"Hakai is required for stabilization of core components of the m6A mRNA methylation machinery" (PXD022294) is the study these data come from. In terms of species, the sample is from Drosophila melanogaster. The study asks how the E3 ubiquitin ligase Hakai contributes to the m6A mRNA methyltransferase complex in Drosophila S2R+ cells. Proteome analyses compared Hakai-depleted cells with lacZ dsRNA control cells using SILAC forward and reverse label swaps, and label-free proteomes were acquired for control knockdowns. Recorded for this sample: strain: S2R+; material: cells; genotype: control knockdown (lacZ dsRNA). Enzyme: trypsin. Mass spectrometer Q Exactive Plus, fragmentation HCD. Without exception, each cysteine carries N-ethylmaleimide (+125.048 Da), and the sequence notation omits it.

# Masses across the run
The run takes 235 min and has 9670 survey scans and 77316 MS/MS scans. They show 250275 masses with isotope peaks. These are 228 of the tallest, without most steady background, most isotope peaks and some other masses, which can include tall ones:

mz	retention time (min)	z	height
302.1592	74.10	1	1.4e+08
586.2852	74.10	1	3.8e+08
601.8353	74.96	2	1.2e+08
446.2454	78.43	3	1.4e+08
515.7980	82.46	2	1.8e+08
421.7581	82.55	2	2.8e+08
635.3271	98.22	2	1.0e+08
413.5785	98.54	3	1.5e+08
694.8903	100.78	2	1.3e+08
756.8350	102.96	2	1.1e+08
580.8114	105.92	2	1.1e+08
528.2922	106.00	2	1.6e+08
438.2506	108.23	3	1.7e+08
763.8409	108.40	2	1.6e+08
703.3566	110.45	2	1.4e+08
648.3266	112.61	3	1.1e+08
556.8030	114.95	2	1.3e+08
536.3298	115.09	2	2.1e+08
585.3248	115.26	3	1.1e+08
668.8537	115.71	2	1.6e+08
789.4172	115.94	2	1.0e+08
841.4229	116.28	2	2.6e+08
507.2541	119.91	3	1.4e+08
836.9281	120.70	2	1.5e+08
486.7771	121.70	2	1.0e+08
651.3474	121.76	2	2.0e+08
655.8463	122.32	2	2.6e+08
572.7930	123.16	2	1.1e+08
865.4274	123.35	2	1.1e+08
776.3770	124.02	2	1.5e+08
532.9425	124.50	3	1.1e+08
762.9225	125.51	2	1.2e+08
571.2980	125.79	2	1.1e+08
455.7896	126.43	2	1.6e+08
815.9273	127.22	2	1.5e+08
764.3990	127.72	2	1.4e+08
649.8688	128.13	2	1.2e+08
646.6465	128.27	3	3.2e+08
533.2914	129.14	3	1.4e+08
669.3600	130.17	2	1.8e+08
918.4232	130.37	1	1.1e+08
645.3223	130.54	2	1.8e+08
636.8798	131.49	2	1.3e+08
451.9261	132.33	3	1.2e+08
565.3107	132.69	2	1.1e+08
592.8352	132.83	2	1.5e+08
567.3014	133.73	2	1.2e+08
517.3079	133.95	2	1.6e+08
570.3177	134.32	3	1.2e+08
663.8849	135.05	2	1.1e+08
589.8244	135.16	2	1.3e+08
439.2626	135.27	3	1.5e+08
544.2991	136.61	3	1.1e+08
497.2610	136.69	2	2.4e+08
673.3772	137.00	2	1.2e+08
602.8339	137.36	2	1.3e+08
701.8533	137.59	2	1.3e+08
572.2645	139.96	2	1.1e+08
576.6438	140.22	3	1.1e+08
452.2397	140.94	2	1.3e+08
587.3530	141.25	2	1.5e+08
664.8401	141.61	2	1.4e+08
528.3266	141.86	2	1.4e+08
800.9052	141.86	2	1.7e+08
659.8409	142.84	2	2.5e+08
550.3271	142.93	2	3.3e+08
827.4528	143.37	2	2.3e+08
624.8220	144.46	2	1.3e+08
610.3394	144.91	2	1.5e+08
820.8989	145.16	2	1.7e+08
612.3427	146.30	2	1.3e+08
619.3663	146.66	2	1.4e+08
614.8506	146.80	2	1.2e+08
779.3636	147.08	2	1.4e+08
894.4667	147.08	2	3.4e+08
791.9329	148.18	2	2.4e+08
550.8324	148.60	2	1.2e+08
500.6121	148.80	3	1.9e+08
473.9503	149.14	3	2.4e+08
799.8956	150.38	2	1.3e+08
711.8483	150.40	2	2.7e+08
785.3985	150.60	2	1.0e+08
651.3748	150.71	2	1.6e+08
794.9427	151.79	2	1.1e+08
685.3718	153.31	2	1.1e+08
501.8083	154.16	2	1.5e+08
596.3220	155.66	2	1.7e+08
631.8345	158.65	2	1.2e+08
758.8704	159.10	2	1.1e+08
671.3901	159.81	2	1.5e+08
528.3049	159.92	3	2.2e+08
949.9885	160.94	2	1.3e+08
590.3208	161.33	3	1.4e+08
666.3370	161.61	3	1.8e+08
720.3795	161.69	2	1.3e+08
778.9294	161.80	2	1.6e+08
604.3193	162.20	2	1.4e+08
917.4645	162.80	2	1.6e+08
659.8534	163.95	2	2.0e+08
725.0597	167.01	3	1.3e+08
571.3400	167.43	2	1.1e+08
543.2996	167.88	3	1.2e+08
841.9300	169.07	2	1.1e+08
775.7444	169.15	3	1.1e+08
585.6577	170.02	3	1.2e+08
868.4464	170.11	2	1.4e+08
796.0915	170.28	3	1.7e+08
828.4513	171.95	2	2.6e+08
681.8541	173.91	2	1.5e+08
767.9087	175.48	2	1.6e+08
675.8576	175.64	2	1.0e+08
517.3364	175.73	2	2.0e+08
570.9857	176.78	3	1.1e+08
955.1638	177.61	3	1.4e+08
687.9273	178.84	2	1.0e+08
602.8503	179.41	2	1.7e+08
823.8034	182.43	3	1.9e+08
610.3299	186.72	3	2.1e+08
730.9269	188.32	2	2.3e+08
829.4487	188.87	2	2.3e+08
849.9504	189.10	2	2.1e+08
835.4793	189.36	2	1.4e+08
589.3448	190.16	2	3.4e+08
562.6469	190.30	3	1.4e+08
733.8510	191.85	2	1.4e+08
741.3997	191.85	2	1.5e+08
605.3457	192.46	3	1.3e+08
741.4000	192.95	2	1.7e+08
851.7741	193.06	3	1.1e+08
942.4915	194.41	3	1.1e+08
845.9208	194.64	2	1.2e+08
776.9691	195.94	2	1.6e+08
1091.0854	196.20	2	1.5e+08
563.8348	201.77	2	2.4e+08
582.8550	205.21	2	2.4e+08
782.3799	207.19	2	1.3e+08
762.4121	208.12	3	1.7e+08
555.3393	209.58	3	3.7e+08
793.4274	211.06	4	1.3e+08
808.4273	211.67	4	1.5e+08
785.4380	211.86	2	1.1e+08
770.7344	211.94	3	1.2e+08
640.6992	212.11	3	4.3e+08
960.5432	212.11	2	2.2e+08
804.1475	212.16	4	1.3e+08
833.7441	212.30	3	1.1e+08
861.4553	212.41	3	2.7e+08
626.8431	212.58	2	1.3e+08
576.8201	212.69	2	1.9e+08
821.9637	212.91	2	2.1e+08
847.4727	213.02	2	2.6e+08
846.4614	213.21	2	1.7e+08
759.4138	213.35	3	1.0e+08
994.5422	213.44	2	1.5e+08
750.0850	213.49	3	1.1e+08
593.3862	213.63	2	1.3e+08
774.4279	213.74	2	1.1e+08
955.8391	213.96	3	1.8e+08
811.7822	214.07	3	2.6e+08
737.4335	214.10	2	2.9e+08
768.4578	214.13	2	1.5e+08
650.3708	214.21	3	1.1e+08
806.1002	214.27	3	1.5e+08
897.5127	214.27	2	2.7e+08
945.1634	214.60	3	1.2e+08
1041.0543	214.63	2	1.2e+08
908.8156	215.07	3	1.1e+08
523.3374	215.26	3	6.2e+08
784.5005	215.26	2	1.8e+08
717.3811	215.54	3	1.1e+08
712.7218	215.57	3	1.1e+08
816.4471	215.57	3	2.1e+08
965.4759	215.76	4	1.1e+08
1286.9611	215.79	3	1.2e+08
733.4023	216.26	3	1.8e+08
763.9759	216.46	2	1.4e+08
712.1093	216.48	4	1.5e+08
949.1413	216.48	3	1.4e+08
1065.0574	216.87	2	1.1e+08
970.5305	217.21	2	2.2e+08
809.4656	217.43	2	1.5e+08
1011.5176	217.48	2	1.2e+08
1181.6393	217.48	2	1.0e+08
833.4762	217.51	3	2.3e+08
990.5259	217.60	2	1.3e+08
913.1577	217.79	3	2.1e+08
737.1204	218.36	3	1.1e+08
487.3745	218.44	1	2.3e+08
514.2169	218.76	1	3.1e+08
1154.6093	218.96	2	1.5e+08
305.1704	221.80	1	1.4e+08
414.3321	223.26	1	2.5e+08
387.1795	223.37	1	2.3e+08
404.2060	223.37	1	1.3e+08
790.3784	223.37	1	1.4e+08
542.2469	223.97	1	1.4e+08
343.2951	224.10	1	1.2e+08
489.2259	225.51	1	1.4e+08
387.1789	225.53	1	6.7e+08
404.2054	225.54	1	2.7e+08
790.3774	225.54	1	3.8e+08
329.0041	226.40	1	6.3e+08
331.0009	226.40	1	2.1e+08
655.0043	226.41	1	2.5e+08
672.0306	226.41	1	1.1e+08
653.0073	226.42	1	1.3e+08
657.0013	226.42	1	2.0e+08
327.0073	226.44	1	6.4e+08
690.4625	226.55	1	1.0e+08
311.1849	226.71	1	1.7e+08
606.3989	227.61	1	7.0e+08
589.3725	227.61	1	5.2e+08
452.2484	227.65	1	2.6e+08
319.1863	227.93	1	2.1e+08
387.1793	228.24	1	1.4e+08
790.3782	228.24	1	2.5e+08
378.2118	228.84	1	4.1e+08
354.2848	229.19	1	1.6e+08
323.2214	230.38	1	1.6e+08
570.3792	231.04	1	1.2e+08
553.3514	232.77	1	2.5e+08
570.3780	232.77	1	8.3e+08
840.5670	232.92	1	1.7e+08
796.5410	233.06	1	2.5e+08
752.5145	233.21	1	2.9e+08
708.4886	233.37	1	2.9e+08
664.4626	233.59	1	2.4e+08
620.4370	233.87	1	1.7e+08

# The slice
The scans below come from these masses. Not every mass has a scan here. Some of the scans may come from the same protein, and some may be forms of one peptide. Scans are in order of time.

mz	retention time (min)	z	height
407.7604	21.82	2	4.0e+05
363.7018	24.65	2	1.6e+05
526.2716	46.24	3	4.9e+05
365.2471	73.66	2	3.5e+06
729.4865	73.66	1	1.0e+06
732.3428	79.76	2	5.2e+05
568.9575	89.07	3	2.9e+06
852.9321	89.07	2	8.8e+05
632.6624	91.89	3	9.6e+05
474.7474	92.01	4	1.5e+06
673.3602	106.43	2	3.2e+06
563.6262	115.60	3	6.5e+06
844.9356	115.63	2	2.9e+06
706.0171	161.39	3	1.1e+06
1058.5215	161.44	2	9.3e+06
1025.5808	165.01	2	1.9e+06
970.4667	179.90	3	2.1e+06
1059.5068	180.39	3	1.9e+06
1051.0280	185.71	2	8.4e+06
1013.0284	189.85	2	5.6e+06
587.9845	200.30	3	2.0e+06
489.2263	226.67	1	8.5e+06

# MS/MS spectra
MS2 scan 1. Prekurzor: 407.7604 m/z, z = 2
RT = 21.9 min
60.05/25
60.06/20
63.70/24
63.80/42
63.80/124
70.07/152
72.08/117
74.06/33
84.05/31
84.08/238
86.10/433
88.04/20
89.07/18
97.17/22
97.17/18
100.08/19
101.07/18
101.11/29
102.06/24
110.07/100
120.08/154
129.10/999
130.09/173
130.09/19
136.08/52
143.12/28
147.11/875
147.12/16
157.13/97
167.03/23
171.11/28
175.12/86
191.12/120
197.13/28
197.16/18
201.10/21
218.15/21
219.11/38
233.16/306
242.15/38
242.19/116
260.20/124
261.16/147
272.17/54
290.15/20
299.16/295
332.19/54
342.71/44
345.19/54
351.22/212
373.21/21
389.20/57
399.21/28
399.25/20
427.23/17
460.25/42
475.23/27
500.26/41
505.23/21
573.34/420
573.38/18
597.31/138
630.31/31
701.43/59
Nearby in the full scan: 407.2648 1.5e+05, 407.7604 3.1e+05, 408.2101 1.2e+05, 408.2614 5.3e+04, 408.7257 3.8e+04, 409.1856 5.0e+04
Assignments: 147.11 (y1 +K), 218.15 (y2 +A), 332.19 (y3 +N), 460.25 (y4 +Q), 573.34 (y5 +L), 701.43 (y6 +K), 351.22 (y6++), 242.19 (b2 +LK), 129.10 (y1-H2O), 130.09 (y1-NH3), 342.71 (y6-NH3++), 233.16 (b4-H2O++), 399.25 (prec-NH3++), 242.15 (internal-LQ), 427.23 (internal-LQNA), 84.05 (imm(Q-NH3)), 84.08 (imm(K-NH3)), 86.10 (imm(L/I)), 101.07 (imm(Q)), 101.11 (imm(K))
Peptide call: LKLQNAK, probability 0.99

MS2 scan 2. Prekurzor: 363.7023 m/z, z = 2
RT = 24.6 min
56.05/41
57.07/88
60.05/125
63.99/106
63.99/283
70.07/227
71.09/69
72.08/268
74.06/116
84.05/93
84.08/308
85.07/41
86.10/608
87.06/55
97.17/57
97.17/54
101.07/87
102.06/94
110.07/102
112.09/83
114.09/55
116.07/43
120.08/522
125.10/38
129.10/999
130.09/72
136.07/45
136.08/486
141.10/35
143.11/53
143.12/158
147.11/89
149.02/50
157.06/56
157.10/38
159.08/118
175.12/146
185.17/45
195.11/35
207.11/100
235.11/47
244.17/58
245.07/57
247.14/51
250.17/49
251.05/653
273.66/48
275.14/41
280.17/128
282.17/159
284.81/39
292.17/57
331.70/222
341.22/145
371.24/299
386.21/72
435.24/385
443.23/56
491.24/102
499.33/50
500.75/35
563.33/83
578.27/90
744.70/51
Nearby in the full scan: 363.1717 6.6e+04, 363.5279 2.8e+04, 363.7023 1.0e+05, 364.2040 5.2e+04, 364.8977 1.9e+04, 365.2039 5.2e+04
Assignments: nothing assigned
Peptide call: not identified

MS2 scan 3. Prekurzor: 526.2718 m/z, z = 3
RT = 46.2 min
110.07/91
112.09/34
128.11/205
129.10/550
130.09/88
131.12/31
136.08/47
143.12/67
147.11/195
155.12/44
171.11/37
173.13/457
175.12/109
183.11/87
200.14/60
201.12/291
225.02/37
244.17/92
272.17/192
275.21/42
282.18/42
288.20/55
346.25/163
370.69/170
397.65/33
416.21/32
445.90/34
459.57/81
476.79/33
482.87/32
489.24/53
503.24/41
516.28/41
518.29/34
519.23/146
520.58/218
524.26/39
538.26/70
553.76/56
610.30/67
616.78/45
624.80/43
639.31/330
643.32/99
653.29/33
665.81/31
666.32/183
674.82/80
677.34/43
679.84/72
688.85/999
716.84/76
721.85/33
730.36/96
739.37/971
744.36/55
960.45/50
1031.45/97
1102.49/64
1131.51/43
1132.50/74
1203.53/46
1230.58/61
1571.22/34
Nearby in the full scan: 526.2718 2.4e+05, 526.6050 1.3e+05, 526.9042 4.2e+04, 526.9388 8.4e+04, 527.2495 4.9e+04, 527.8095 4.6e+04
Assignments: nothing assigned
Peptide call: no confident match

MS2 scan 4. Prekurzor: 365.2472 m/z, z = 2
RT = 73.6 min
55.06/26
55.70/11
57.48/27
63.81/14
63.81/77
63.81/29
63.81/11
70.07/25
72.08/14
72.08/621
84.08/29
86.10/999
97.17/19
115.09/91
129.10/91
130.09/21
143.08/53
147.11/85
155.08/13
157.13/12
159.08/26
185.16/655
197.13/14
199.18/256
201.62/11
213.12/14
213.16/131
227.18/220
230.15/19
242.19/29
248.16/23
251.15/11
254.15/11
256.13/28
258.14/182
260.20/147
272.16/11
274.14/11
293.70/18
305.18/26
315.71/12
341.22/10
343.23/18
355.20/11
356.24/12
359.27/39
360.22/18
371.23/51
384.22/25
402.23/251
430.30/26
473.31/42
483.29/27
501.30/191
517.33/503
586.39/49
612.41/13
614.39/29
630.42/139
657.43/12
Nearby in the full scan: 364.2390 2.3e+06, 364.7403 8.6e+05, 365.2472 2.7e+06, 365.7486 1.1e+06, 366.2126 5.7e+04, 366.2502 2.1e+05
Assignments: 147.11 (y1 +K), 260.20 (y2 +L), 359.27 (y3 +V), 430.30 (y4 +A), 517.33 (y5 +S), 630.42 (y6 +I), 315.71 (y6++), 213.16 (b2 +VI), 371.23 (b4 +SA), 129.10 (y1-H2O), 130.09 (y1-NH3), 242.19 (y2-H2O), 612.41 (y6-H2O), 185.16 (a2), 343.23 (a4), 356.24 (prec-H2O++), 159.08 (internal-SA), 254.15 (internal-ISA-H2O), 258.14 (internal-SAV), 272.16 (internal-ISA), 72.08 (imm(V)), 84.08 (imm(K-NH3)), 86.10 (imm(L/I))
Peptide call: VISAVLK, probability 0.99
Probably co-isolated: LLVPGTK [z=2] - 227.18 (b2), 248.16 (y2), 305.18 (y3), 402.23 (y4), 501.30 (y5), 614.39 (y6)

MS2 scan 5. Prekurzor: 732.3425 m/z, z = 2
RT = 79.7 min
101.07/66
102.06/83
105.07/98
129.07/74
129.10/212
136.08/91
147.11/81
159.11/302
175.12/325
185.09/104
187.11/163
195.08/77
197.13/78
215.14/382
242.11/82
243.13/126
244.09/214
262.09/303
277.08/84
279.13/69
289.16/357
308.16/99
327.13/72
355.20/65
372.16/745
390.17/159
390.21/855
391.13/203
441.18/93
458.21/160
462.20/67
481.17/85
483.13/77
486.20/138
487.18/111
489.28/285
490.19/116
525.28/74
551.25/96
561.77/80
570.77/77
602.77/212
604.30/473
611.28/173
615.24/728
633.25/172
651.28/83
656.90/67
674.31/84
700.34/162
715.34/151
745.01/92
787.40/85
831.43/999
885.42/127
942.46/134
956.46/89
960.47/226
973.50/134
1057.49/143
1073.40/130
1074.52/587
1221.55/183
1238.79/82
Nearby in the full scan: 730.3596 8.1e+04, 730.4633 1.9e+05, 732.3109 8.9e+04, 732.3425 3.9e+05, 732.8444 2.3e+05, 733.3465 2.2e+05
Assignments: 175.12 (y1 +R), 289.16 (y2 +N), 390.21 (y3 +T), 489.28 (y4 +V), 604.30 (y5 +D), 831.43 (y7 +VQ), 960.47 (y8 +E), 1074.52 (y9 +N), 1221.55 (y10 +M[+15.9949]), 611.28 (y10++), 243.13 (b2 +EI), 390.17 (b3 +M[+15.9949]), 633.25 (b5 +NE), 715.34 (y6-NH3), 942.46 (y8-H2O), 1057.49 (y9-NH3), 602.77 (y10-NH3++), 372.16 (b3-H2O), 486.20 (b4-H2O), 487.18 (b4-NH3), 615.24 (b5-H2O), 102.06 (a1), 215.14 (a2), 700.34 (prec-CH4SO++), 244.09 (internal-NE), 262.09 (internal-M[+15.9949]N), 391.13 (internal-M[+15.9949]NE), 490.19 (internal-M[+15.9949]NEV), 101.07 (imm(Q))
Peptide call: EIM[+15.9949]NEVQDVTNR, probability 0.99

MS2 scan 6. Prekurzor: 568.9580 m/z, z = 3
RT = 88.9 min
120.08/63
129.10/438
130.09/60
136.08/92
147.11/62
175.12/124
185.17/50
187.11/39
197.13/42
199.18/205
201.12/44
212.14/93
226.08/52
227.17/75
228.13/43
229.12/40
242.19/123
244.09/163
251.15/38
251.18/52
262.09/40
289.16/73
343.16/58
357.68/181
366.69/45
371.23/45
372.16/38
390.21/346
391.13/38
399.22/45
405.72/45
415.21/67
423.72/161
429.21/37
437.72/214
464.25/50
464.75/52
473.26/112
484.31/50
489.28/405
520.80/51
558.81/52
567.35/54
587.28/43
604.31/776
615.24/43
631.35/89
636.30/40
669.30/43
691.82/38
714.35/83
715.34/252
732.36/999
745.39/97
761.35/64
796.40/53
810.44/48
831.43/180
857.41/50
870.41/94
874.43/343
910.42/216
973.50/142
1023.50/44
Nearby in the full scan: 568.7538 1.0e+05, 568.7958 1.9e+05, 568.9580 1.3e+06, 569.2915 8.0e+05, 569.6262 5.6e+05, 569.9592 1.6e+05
Against scan 5, the neutral mass is about 241.18 Da heavier. The peaks in common include scan 5's y1, y2, y3, y4, y5 and y7. Moved by the same mass: scan 5's b2 to 484.31 (b4 here), b3 to 631.35 (b5 here), b5 to 874.43 (b7 here).
Assignments: 175.12 (y1 +R), 289.16 (y2 +N), 390.21 (y3 +T), 489.28 (y4 +V), 604.31 (y5 +D), 732.36 (y6 +Q), 366.69 (y6++), 831.43 (y7 +V), 796.40 (y13++), 242.19 (b2 +LK), 371.23 (b3 +E), 484.31 (b4 +I), 631.35 (b5 +M[+15.9949]), 745.39 (b6 +N), 874.43 (b7 +E), 437.72 (b7++), 973.50 (b8 +V), 587.28 (y5-NH3), 714.35 (y6-H2O), 715.34 (y6-NH3), 357.68 (y6-H2O++), 567.35 (b5-CH4SO), 810.44 (b7-CH4SO), 857.41 (b7-NH3), 429.21 (b7-NH3++), 201.12 (internal-VT), 226.08 (internal-NE-H2O), 228.13 (internal-VQ), 229.12 (internal-EV), 244.09 (internal-NE), 262.09 (internal-M[+15.9949]N), 343.16 (internal-NEV), 391.13 (internal-M[+15.9949]NE)
Peptide call: LKEIM[+15.9949]NEVQDVTNR, probability 0.99

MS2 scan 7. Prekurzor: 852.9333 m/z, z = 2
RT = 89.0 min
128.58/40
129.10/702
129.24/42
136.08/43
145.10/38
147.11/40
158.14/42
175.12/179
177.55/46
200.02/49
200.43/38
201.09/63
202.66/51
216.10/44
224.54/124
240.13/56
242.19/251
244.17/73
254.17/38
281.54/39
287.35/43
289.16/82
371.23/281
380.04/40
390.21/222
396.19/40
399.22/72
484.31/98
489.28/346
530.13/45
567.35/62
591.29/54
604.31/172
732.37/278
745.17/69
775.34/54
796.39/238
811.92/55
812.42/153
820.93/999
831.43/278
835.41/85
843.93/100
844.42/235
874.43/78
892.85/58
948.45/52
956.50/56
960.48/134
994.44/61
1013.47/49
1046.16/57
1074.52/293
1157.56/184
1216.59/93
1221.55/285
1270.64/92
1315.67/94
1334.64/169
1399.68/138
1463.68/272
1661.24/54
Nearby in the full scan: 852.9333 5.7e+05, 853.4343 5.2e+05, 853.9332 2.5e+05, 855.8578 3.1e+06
The same neutral mass as scan 6, in a different charge state and at about the same time. Recurring here: that scan's y1, y2, y3, y4, y5, y6, y7 and y13++.
Assignments: 175.12 (y1 +R), 289.16 (y2 +N), 390.21 (y3 +T), 489.28 (y4 +V), 604.31 (y5 +D), 732.37 (y6 +Q), 831.43 (y7 +V), 960.48 (y8 +E), 1074.52 (y9 +N), 1221.55 (y10 +M[+15.9949]), 1334.64 (y11 +I), 1463.68 (y12 +E), 796.39 (y13++ +K), 242.19 (b2 +LK), 371.23 (b3 +E), 484.31 (b4 +I), 874.43 (b7 +M[+15.9949]NE), 1216.59 (b10 +VQD), 1157.56 (y10-CH4SO), 1270.64 (y11-CH4SO), 567.35 (b5-CH4SO), 1399.68 (b12-NH3), 820.93 (prec-CH4SO++), 843.93 (prec-H2O++), 844.42 (prec-NH3++), 216.10 (internal-TN)
Peptide call: LKEIM[+15.9949]NEVQDVTNR, probability 0.99

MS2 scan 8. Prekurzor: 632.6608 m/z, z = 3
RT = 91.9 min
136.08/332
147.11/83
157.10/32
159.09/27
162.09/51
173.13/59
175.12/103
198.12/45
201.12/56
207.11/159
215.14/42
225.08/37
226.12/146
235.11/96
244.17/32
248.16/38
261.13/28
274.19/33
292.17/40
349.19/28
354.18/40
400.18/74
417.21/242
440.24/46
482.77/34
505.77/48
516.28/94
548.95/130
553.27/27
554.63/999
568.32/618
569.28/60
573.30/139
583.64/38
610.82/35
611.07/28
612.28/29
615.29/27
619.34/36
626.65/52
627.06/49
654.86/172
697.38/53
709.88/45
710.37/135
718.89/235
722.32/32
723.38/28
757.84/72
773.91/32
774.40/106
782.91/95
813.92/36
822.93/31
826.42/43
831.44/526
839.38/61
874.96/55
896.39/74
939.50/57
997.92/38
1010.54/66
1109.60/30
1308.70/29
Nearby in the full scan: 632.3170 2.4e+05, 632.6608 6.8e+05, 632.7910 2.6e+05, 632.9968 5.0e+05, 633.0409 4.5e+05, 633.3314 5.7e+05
Assignments: 175.12 (y1 +R), 440.24 (y3 +HQ), 569.28 (y4 +E), 697.38 (y5 +K), 349.19 (y5++), 826.42 (y6 +E), 939.50 (y7 +L), 1010.54 (y8 +A), 505.77 (y8++), 1109.60 (y9 +V), 619.34 (y10++ +Q), 1308.70 (y11 +A), 654.86 (y11++), 718.89 (y12++ +Q), 782.91 (y13++ +Q), 831.44 (y14++ +P), 554.63 (y14+++), 874.96 (y15++ +S), 583.64 (y15+++), 235.11 (b2 +FS), 610.82 (y10-NH3++), 709.88 (y12-H2O++), 710.37 (y12-NH3++), 773.91 (y13-H2O++), 774.40 (y13-NH3++), 822.93 (y14-NH3++), 207.11 (a2), 626.65 (prec-H2O+++), 354.18 (internal-PQQ), 553.27 (internal-PQQAQ)
Peptide call: FSPQQAQVALEKEHQR, probability 0.99

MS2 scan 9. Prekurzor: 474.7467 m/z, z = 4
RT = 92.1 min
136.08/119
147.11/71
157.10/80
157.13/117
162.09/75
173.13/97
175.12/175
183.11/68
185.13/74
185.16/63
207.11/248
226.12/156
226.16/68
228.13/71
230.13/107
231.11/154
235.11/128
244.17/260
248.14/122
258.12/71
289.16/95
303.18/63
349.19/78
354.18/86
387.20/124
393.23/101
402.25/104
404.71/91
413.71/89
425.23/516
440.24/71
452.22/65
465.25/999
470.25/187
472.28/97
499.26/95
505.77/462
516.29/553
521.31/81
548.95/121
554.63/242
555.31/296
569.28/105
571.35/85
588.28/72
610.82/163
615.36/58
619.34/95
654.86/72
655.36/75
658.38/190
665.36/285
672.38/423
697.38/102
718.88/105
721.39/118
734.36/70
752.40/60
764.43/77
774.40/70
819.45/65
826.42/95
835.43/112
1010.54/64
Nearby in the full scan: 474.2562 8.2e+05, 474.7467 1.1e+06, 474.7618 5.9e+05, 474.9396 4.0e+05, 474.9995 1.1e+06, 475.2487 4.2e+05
Same neutral mass as scan 8, at another charge and at about the same time. The peaks in common include scan 8's y5++, y6, y8, y8++, y10++, y11++, y12++ and y14+++.
Assignments: 175.12 (y1 +R), 303.18 (y2 +Q), 440.24 (y3 +H), 569.28 (y4 +E), 697.38 (y5 +K), 349.19 (y5++), 826.42 (y6 +E), 413.71 (y6++), 470.25 (y7++ +L), 1010.54 (y8 +A), 505.77 (y8++), 555.31 (y9++ +V), 619.34 (y10++ +Q), 654.86 (y11++ +A), 718.88 (y12++ +Q), 554.63 (y14+++ +PQ), 235.11 (b2 +FS), 588.28 (b5 +PQQ), 404.71 (y6-H2O++), 610.82 (y10-NH3++), 774.40 (y13-NH3++), 207.11 (a2), 354.18 (internal-PQQ), 655.36 (y11++ M+1)
Peptide call: FSPQQAQVALEKEHQR, probability 0.99

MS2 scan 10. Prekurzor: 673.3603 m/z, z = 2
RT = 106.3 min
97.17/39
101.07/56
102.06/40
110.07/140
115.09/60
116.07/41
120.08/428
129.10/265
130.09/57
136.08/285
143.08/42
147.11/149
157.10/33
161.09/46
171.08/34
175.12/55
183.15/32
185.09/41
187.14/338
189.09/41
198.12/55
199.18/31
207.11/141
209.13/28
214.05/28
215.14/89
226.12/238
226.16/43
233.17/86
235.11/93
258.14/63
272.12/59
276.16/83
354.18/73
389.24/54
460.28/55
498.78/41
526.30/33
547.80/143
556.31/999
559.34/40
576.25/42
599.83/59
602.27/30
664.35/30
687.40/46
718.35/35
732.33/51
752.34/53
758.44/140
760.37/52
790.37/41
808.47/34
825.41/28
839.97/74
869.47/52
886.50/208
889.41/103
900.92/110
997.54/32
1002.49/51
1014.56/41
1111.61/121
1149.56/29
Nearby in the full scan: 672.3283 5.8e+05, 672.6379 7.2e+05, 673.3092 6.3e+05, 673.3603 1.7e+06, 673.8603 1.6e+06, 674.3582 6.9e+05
Against scan 8, the neutral mass is about 550.25 Da lighter. Recurring here: scan 8's b2. Moved by the same mass: scan 8's y6 to 276.16 (y2 here), y7 to 389.24 (y3 here), y8 to 460.28 (y4 here), y9 to 559.34 (y5 here), y11 to 758.44 (y7 here).
Assignments: 147.11 (y1 +K), 276.16 (y2 +E), 389.24 (y3 +L), 460.28 (y4 +A), 559.34 (y5 +V), 687.40 (y6 +Q), 758.44 (y7 +A), 886.50 (y8 +Q), 1014.56 (y9 +Q), 1111.61 (y10 +P), 556.31 (y10++), 599.83 (y11++ +S), 235.11 (b2 +FS), 129.10 (y1-H2O), 130.09 (y1-NH3), 258.14 (y2-H2O), 869.47 (y8-NH3), 997.54 (y9-NH3), 498.78 (y9-H2O++), 547.80 (y10-NH3++), 207.11 (a2), 664.35 (prec-H2O++), 157.10 (internal-SP-CO), 185.09 (internal-SP), 198.12 (internal-PQ-CO), 226.12 (internal-PQ), 354.18 (internal-PQQ), 101.07 (imm(Q)), 102.06 (imm(E)), 120.08 (imm(F))
Peptide call: FSPQQAQVALEK, probability 0.99

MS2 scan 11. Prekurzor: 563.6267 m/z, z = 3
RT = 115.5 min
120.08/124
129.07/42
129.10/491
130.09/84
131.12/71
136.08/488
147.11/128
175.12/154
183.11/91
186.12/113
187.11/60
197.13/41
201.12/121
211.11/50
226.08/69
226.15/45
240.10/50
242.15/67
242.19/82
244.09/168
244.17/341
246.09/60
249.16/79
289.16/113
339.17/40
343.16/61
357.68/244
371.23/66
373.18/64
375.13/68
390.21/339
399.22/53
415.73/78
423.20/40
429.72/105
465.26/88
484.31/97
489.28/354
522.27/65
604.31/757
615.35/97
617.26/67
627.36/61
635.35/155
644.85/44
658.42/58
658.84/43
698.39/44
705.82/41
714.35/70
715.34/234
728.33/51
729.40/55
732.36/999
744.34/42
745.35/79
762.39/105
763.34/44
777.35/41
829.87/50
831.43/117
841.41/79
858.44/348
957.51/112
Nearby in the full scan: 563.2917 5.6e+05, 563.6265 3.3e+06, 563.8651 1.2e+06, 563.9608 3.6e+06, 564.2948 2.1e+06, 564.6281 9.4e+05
Relative to scan 7, the neutral mass is about 15.99 Da lighter. The peaks in common include that scan's b4, y1, y2, y3, y4, y5, y6 and y7. Shifted by that mass: scan 7's b7 to 858.44.
Assignments: 175.12 (y1 +R), 289.16 (y2 +N), 390.21 (y3 +T), 489.28 (y4 +V), 604.31 (y5 +D), 732.36 (y6 +Q), 831.43 (y7 +V), 242.19 (b2 +LK), 371.23 (b3 +E), 484.31 (b4 +I), 615.35 (b5 +M), 729.40 (b6 +N), 858.44 (b7 +E), 429.72 (b7++), 957.51 (b8 +V), 373.18 (y3-NH3), 714.35 (y6-H2O), 715.34 (y6-NH3), 357.68 (y6-H2O++), 841.41 (b7-NH3), 183.11 (internal-VT-H2O), 201.12 (internal-VT), 226.08 (internal-NE-H2O), 244.09 (internal-NE), 246.09 (internal-MN), 343.16 (internal-NEV), 375.13 (internal-MNE)
Peptide call: LKEIMNEVQDVTNR, probability 0.99

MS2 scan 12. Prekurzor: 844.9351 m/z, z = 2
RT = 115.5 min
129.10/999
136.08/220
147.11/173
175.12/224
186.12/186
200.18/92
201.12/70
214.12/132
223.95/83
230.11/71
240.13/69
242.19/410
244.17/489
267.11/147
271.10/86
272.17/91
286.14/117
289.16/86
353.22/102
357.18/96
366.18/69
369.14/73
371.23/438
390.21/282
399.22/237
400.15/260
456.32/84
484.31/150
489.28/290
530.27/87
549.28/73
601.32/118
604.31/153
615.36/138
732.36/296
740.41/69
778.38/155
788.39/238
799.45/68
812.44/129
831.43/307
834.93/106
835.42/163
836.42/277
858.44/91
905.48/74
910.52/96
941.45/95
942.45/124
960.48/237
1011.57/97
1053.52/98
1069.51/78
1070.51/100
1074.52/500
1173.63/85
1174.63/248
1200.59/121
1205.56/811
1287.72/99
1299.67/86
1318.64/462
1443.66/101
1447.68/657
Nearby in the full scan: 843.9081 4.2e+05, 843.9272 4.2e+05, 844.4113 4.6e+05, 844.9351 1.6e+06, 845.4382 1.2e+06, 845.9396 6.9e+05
Same neutral mass as scan 11, in a different charge state and at about the same time. Recurring here: that scan's b7, y1, y2, y3, y4, y5, y6 and y7.
Assignments: 175.12 (y1 +R), 289.16 (y2 +N), 390.21 (y3 +T), 489.28 (y4 +V), 604.31 (y5 +D), 732.36 (y6 +Q), 831.43 (y7 +V), 960.48 (y8 +E), 1074.52 (y9 +N), 1205.56 (y10 +M), 1318.64 (y11 +I), 1447.68 (y12 +E), 788.39 (y13++ +K), 242.19 (b2 +LK), 371.23 (b3 +E), 484.31 (b4 +I), 615.36 (b5 +M), 858.44 (b7 +NE), 1200.59 (b10 +VQD), 1299.67 (b11 +V), 353.22 (b3-H2O), 456.32 (a4), 836.42 (prec-NH3++), 201.12 (internal-VT), 357.18 (internal-EVQ)
Peptide call: LKEIMNEVQDVTNR, probability 0.99

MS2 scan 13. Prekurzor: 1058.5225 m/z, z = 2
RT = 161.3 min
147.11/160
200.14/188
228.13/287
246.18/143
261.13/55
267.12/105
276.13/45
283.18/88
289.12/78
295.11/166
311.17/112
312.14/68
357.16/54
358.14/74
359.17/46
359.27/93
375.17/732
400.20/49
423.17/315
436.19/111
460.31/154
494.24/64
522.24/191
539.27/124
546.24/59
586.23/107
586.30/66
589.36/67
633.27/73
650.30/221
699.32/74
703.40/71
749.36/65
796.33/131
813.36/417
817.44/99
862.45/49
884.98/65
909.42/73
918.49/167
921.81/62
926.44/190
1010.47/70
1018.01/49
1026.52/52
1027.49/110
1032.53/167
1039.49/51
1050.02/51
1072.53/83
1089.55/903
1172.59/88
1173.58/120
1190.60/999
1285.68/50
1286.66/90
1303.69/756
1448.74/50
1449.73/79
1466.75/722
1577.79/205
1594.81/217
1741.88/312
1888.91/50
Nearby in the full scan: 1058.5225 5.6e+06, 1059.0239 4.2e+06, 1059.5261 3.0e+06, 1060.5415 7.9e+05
Assignments: 147.11 (y1 +K), 246.18 (y2 +V), 359.27 (y3 +L), 460.31 (y4 +T), 589.36 (y5 +E), 703.40 (y6 +N), 817.44 (y7 +N), 918.49 (y8 +T), 1032.53 (y9 +N), 1089.55 (y10 +G), 1190.60 (y11 +T), 1303.69 (y12 +L), 1466.75 (y13 +Y), 1594.81 (y14 +Q), 1741.88 (y15 +F), 1888.91 (y16 +M[+15.9949]), 228.13 (b2 +NI), 375.17 (b3 +M[+15.9949]), 522.24 (b4 +F), 650.30 (b5 +Q), 813.36 (b6 +Y), 926.44 (b7 +L), 1027.49 (b8 +T), 1072.53 (y10-NH3), 1172.59 (y11-H2O), 1173.58 (y11-NH3), 1285.68 (y12-H2O), 1286.66 (y12-NH3), 1448.74 (y13-H2O), 1449.73 (y13-NH3), 1577.79 (y14-NH3), 311.17 (b3-CH4SO), 357.16 (b3-H2O), 358.14 (b3-NH3), 586.30 (b5-CH4SO), 633.27 (b5-NH3), 749.36 (b6-CH4SO), 796.33 (b6-NH3), 862.45 (b7-CH4SO), 909.42 (b7-NH3), 1010.47 (b8-NH3), 200.14 (a2), 494.24 (a4), 1050.02 (prec-NH3++), 261.13 (internal-IM[+15.9949]), 267.12 (internal-M[+15.9949]F-CO), 276.13 (internal-FQ), 295.11 (internal-M[+15.9949]F), 423.17 (internal-M[+15.9949]FQ), 586.23 (internal-M[+15.9949]FQY)
Peptide call: NIM[+15.9949]FQYLTGNTNNETLVK, probability 0.99

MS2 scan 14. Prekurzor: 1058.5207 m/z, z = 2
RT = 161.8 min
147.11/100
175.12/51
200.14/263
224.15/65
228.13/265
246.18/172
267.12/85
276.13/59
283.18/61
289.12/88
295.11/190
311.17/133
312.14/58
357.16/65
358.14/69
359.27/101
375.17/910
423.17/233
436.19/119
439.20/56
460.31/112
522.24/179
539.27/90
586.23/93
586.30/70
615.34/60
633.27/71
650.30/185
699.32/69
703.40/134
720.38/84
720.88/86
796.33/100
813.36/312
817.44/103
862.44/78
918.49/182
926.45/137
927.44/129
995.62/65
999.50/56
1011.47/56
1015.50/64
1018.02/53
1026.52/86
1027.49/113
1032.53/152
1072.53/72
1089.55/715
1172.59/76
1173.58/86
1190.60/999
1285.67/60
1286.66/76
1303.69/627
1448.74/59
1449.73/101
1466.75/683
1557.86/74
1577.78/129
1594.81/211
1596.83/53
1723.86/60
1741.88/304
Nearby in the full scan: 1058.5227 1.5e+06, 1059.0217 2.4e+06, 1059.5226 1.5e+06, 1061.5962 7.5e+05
Same precursor as scan 13 and at about the same time. The peaks in common include scan 13's y8, y9, y10, y11, y12, y13, y14 and y15.
Assignments: 147.11 (y1 +K), 246.18 (y2 +V), 359.27 (y3 +L), 460.31 (y4 +T), 703.40 (y6 +NE), 817.44 (y7 +N), 918.49 (y8 +T), 1032.53 (y9 +N), 1089.55 (y10 +G), 1190.60 (y11 +T), 1303.69 (y12 +L), 1466.75 (y13 +Y), 1594.81 (y14 +Q), 1741.88 (y15 +F), 228.13 (b2 +NI), 375.17 (b3 +M[+15.9949]), 522.24 (b4 +F), 650.30 (b5 +Q), 813.36 (b6 +Y), 926.45 (b7 +L), 1027.49 (b8 +T), 1015.50 (y9-NH3), 1072.53 (y10-NH3), 1172.59 (y11-H2O), 1173.58 (y11-NH3), 1285.67 (y12-H2O), 1286.66 (y12-NH3), 1448.74 (y13-H2O), 1449.73 (y13-NH3), 1577.78 (y14-NH3), 1723.86 (y15-H2O), 862.44 (y15-H2O++), 311.17 (b3-CH4SO), 357.16 (b3-H2O), 358.14 (b3-NH3), 586.30 (b5-CH4SO), 633.27 (b5-NH3), 796.33 (b6-NH3), 200.14 (a2), 999.50 (a8), 1026.52 (prec-CH4SO++), 267.12 (internal-M[+15.9949]F-CO), 276.13 (internal-FQ), 295.11 (internal-M[+15.9949]F), 423.17 (internal-M[+15.9949]FQ), 439.20 (internal-FQY), 586.23 (internal-M[+15.9949]FQY)
Peptide call: NIM[+15.9949]FQYLTGNTNNETLVK, probability 0.99

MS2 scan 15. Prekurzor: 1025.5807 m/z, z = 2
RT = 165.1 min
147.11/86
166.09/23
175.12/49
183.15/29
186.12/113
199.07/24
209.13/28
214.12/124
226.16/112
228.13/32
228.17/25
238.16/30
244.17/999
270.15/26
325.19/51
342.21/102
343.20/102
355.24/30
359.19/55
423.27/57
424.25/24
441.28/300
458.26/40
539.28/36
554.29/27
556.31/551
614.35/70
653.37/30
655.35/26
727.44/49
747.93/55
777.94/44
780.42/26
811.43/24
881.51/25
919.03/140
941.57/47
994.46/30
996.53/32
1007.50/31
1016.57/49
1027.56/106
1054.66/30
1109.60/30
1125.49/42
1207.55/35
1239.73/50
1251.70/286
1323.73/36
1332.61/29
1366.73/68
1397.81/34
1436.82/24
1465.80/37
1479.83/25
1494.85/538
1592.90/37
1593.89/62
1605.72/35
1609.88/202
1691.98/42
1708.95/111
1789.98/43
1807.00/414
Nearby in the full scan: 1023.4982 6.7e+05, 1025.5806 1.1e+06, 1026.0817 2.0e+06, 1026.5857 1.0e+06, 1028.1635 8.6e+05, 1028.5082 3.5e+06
Assignments: 147.11 (y1 +K), 244.17 (y2 +P), 359.19 (y3 +D), 458.26 (y4 +V), 1239.73 (y11), 811.43 (b8), 1592.90 (b15), 1691.98 (b16 +V), 1807.00 (b17 +D), 226.16 (y2-H2O), 881.51 (y8-H2O), 996.53 (y9-NH3), 1789.98 (b17-NH3), 1016.57 (prec-H2O++), 355.24 (internal-QLL)
Peptide call: GDINLAVQLLNKAIEVDPK, probability 0.65

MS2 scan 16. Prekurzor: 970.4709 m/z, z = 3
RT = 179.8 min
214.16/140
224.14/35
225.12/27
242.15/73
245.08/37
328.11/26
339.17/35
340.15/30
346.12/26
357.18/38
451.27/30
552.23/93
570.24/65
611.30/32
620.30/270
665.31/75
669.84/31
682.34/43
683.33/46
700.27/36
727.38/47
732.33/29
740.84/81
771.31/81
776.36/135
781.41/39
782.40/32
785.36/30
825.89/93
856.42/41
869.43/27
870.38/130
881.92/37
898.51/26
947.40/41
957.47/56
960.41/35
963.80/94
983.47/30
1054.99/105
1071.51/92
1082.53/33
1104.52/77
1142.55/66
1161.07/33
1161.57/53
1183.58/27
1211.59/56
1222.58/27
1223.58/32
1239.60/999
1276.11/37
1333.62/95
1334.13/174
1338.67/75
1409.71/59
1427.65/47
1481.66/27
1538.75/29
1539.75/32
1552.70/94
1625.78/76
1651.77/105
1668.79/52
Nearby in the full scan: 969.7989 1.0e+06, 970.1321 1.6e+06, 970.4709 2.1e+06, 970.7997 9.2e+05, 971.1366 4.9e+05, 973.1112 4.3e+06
Assignments: 451.27 (y3 +YLR), 727.38 (y5 +FE), 856.42 (y6 +E), 957.47 (y7 +T), 1071.51 (y8 +N), 1142.55 (y9 +A), 1239.60 (y10 +P), 620.30 (y10++), 1338.67 (y11 +V), 669.84 (y11++), 1409.71 (y12 +A), 1538.75 (y13 +E), 1625.78 (y14 +S), 881.92 (y15++ +H), 1054.99 (y18++ +SMQ), 1104.52 (y19++ +V), 1161.07 (y20++ +L), 1211.59 (y21++ +T), 1276.11 (y22++ +E), 1333.62 (y23++ +D), 242.15 (b2 +QL), 357.18 (b3 +D), 785.36 (b14++), 1668.79 (b15 +V), 1222.58 (y10-NH3), 611.30 (y10-H2O++), 224.14 (b2-H2O), 225.12 (b2-NH3), 339.17 (b3-H2O), 340.15 (b3-NH3), 570.24 (b5-NH3), 682.34 (b6-H2O), 683.33 (b6-NH3), 781.41 (b7-H2O), 782.40 (b7-NH3), 869.43 (b8-NH3), 1481.66 (b13-NH3), 740.84 (b13-H2O++), 1552.70 (b14-NH3), 776.36 (b14-H2O++), 1651.77 (b15-NH3), 825.89 (b15-H2O++), 214.16 (a2), 963.80 (prec-H2O+++), 245.08 (internal-DE), 328.11 (internal-DET-H2O), 346.12 (internal-DET), 1161.57 (y20++ M+1), 1223.58 (y10-NH3 M+1), 1334.13 (y23++ M+1), 1539.75 (y13 M+1)
Peptide call: QLDETLVSMQHSEAVPANTEFEYLR at M+2, probability 0.99

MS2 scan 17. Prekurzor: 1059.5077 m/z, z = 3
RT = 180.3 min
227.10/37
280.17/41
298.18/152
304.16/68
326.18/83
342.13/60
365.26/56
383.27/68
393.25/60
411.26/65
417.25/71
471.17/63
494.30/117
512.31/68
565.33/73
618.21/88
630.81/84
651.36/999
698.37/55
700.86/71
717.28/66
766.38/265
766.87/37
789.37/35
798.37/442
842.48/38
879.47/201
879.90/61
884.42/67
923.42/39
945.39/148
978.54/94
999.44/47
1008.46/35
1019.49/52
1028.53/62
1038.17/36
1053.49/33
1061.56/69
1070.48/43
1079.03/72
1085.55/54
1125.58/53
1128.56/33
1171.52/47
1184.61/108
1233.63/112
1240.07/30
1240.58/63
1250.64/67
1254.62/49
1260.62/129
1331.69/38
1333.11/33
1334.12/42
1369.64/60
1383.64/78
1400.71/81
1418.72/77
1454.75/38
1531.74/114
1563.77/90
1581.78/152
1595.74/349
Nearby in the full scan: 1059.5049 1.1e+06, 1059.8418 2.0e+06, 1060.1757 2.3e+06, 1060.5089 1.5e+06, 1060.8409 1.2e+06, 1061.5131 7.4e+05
Assignments: nothing assigned
Peptide call: no peptide assigned

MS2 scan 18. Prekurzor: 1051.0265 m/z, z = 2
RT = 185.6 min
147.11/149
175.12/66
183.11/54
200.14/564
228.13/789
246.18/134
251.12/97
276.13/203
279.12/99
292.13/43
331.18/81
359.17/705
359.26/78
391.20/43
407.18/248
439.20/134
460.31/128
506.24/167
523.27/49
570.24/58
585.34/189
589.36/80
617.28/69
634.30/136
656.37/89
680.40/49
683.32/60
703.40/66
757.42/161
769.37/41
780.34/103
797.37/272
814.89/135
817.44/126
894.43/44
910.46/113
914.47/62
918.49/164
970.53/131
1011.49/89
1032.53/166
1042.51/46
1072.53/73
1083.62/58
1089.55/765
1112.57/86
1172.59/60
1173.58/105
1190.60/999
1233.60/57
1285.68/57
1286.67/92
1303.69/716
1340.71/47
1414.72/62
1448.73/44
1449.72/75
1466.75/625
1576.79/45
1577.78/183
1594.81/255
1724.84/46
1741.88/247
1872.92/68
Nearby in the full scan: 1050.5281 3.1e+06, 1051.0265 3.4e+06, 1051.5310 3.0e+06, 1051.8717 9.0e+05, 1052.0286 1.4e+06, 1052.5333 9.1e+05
Assignments: 147.11 (y1 +K), 246.18 (y2 +V), 359.26 (y3 +L), 460.31 (y4 +T), 589.36 (y5 +E), 703.40 (y6 +N), 817.44 (y7 +N), 918.49 (y8 +T), 1032.53 (y9 +N), 1089.55 (y10 +G), 1190.60 (y11 +T), 1303.69 (y12 +L), 1466.75 (y13 +Y), 1594.81 (y14 +Q), 1741.88 (y15 +F), 1872.92 (y16 +M), 228.13 (b2 +NI), 359.17 (b3 +M), 506.24 (b4 +F), 634.30 (b5 +Q), 797.37 (b6 +Y), 910.46 (b7 +L), 1011.49 (b8 +T), 1072.53 (y10-NH3), 1172.59 (y11-H2O), 1173.58 (y11-NH3), 1285.68 (y12-H2O), 1286.67 (y12-NH3), 1448.73 (y13-H2O), 1449.72 (y13-NH3), 1576.79 (y14-H2O), 1577.78 (y14-NH3), 1724.84 (y15-NH3), 617.28 (b5-NH3), 780.34 (b6-NH3), 200.14 (a2), 331.18 (a3), 769.37 (a6), 251.12 (internal-MF-CO), 276.13 (internal-FQ), 279.12 (internal-MF), 292.13 (internal-QY), 407.18 (internal-MFQ), 439.20 (internal-FQY), 570.24 (internal-MFQY)
Peptide call: NIMFQYLTGNTNNETLVK at M+1, probability 0.99

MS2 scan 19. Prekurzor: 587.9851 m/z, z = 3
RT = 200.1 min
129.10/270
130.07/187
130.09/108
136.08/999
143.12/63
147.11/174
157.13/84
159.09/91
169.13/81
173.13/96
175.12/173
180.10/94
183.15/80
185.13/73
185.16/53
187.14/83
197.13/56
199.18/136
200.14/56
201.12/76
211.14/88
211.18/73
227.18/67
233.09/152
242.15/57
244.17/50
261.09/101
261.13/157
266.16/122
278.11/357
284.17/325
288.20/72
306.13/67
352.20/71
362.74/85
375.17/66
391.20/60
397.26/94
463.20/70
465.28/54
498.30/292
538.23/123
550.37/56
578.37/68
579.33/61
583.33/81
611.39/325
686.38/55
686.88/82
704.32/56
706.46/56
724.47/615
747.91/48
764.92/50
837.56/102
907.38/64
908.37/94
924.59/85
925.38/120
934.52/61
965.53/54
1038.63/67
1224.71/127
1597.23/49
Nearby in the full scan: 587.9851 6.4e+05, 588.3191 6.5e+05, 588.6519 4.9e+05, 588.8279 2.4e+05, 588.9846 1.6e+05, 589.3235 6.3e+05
Assignments: 147.11 (y1 +K), 284.17 (y2 +H), 397.26 (y3 +L), 498.30 (y4 +T), 611.39 (y5 +L), 724.47 (y6 +L), 362.74 (y6++), 837.56 (y7 +I), 924.59 (y8 +S), 1038.63 (y9 +N), 1224.71 (y10 +W), 686.38 (y11++ +M[+15.9949]), 278.11 (b2 +YN), 391.20 (b3 +I), 538.23 (b4 +M[+15.9949]), 925.38 (b7 +WNS), 129.10 (y1-H2O), 130.09 (y1-NH3), 266.16 (y2-H2O), 706.46 (y6-H2O), 261.09 (b2-NH3), 907.38 (b7-H2O), 908.37 (b7-NH3), 173.13 (internal-SI-CO), 199.18 (internal-IL-CO), 201.12 (internal-SI), 227.18 (internal-IL), 261.13 (internal-IM[+15.9949]), 352.20 (internal-TLH), 375.17 (internal-NIM[+15.9949]), 465.28 (internal-LTLH), 136.08 (imm(Y)), 159.09 (imm(W)), 686.88 (y11++ M+1)
Peptide call: YNIM[+15.9949]WNSILLTLHK, probability 0.99

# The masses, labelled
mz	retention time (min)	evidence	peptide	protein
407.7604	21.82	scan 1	LKLQNAK	Golgin245
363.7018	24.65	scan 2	no label	-
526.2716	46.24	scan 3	no label	-
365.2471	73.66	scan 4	VISAVLK	Golgin245
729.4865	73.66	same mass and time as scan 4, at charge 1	VISAVLK	Golgin245
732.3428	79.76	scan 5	EIM[+15.9949]NEVQDVTNR	Golgin245
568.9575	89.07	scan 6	LKEIM[+15.9949]NEVQDVTNR	Golgin245
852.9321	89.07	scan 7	LKEIM[+15.9949]NEVQDVTNR	Golgin245
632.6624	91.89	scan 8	FSPQQAQVALEKEHQR	Golgin245
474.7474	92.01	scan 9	FSPQQAQVALEKEHQR	Golgin245
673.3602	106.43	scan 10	FSPQQAQVALEK	Golgin245
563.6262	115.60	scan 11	LKEIMNEVQDVTNR	Golgin245
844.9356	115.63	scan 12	LKEIMNEVQDVTNR	Golgin245
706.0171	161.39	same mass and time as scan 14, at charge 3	NIM[+15.9949]FQYLTGNTNNETLVK	Golgin245
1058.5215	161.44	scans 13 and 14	NIM[+15.9949]FQYLTGNTNNETLVK	Golgin245
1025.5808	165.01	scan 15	GDINLAVQLLNKAIEVDPK (uncertain)	Tom70, if the peptide is right
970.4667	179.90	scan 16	QLDETLVSMQHSEAVPANTEFEYLR at M+2	Golgin245
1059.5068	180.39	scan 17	no label	-
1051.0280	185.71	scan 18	NIMFQYLTGNTNNETLVK at M+1	Golgin245
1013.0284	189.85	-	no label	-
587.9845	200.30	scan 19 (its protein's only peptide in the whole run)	YNIM[+15.9949]WNSILLTLHK	mt:ATPase6 (rests on one peptide)
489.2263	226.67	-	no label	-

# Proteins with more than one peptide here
- Scans 1, 4, 5, 6, 7, 8, 9, 10, 11, 12, 13, 14, 16 and 18: 8 peptides of SD05887p (Golgin245, Q8T8Q5). These scans cover residues 1372-1385, 1406-1412 and 1416-1481 of its 1489 residues.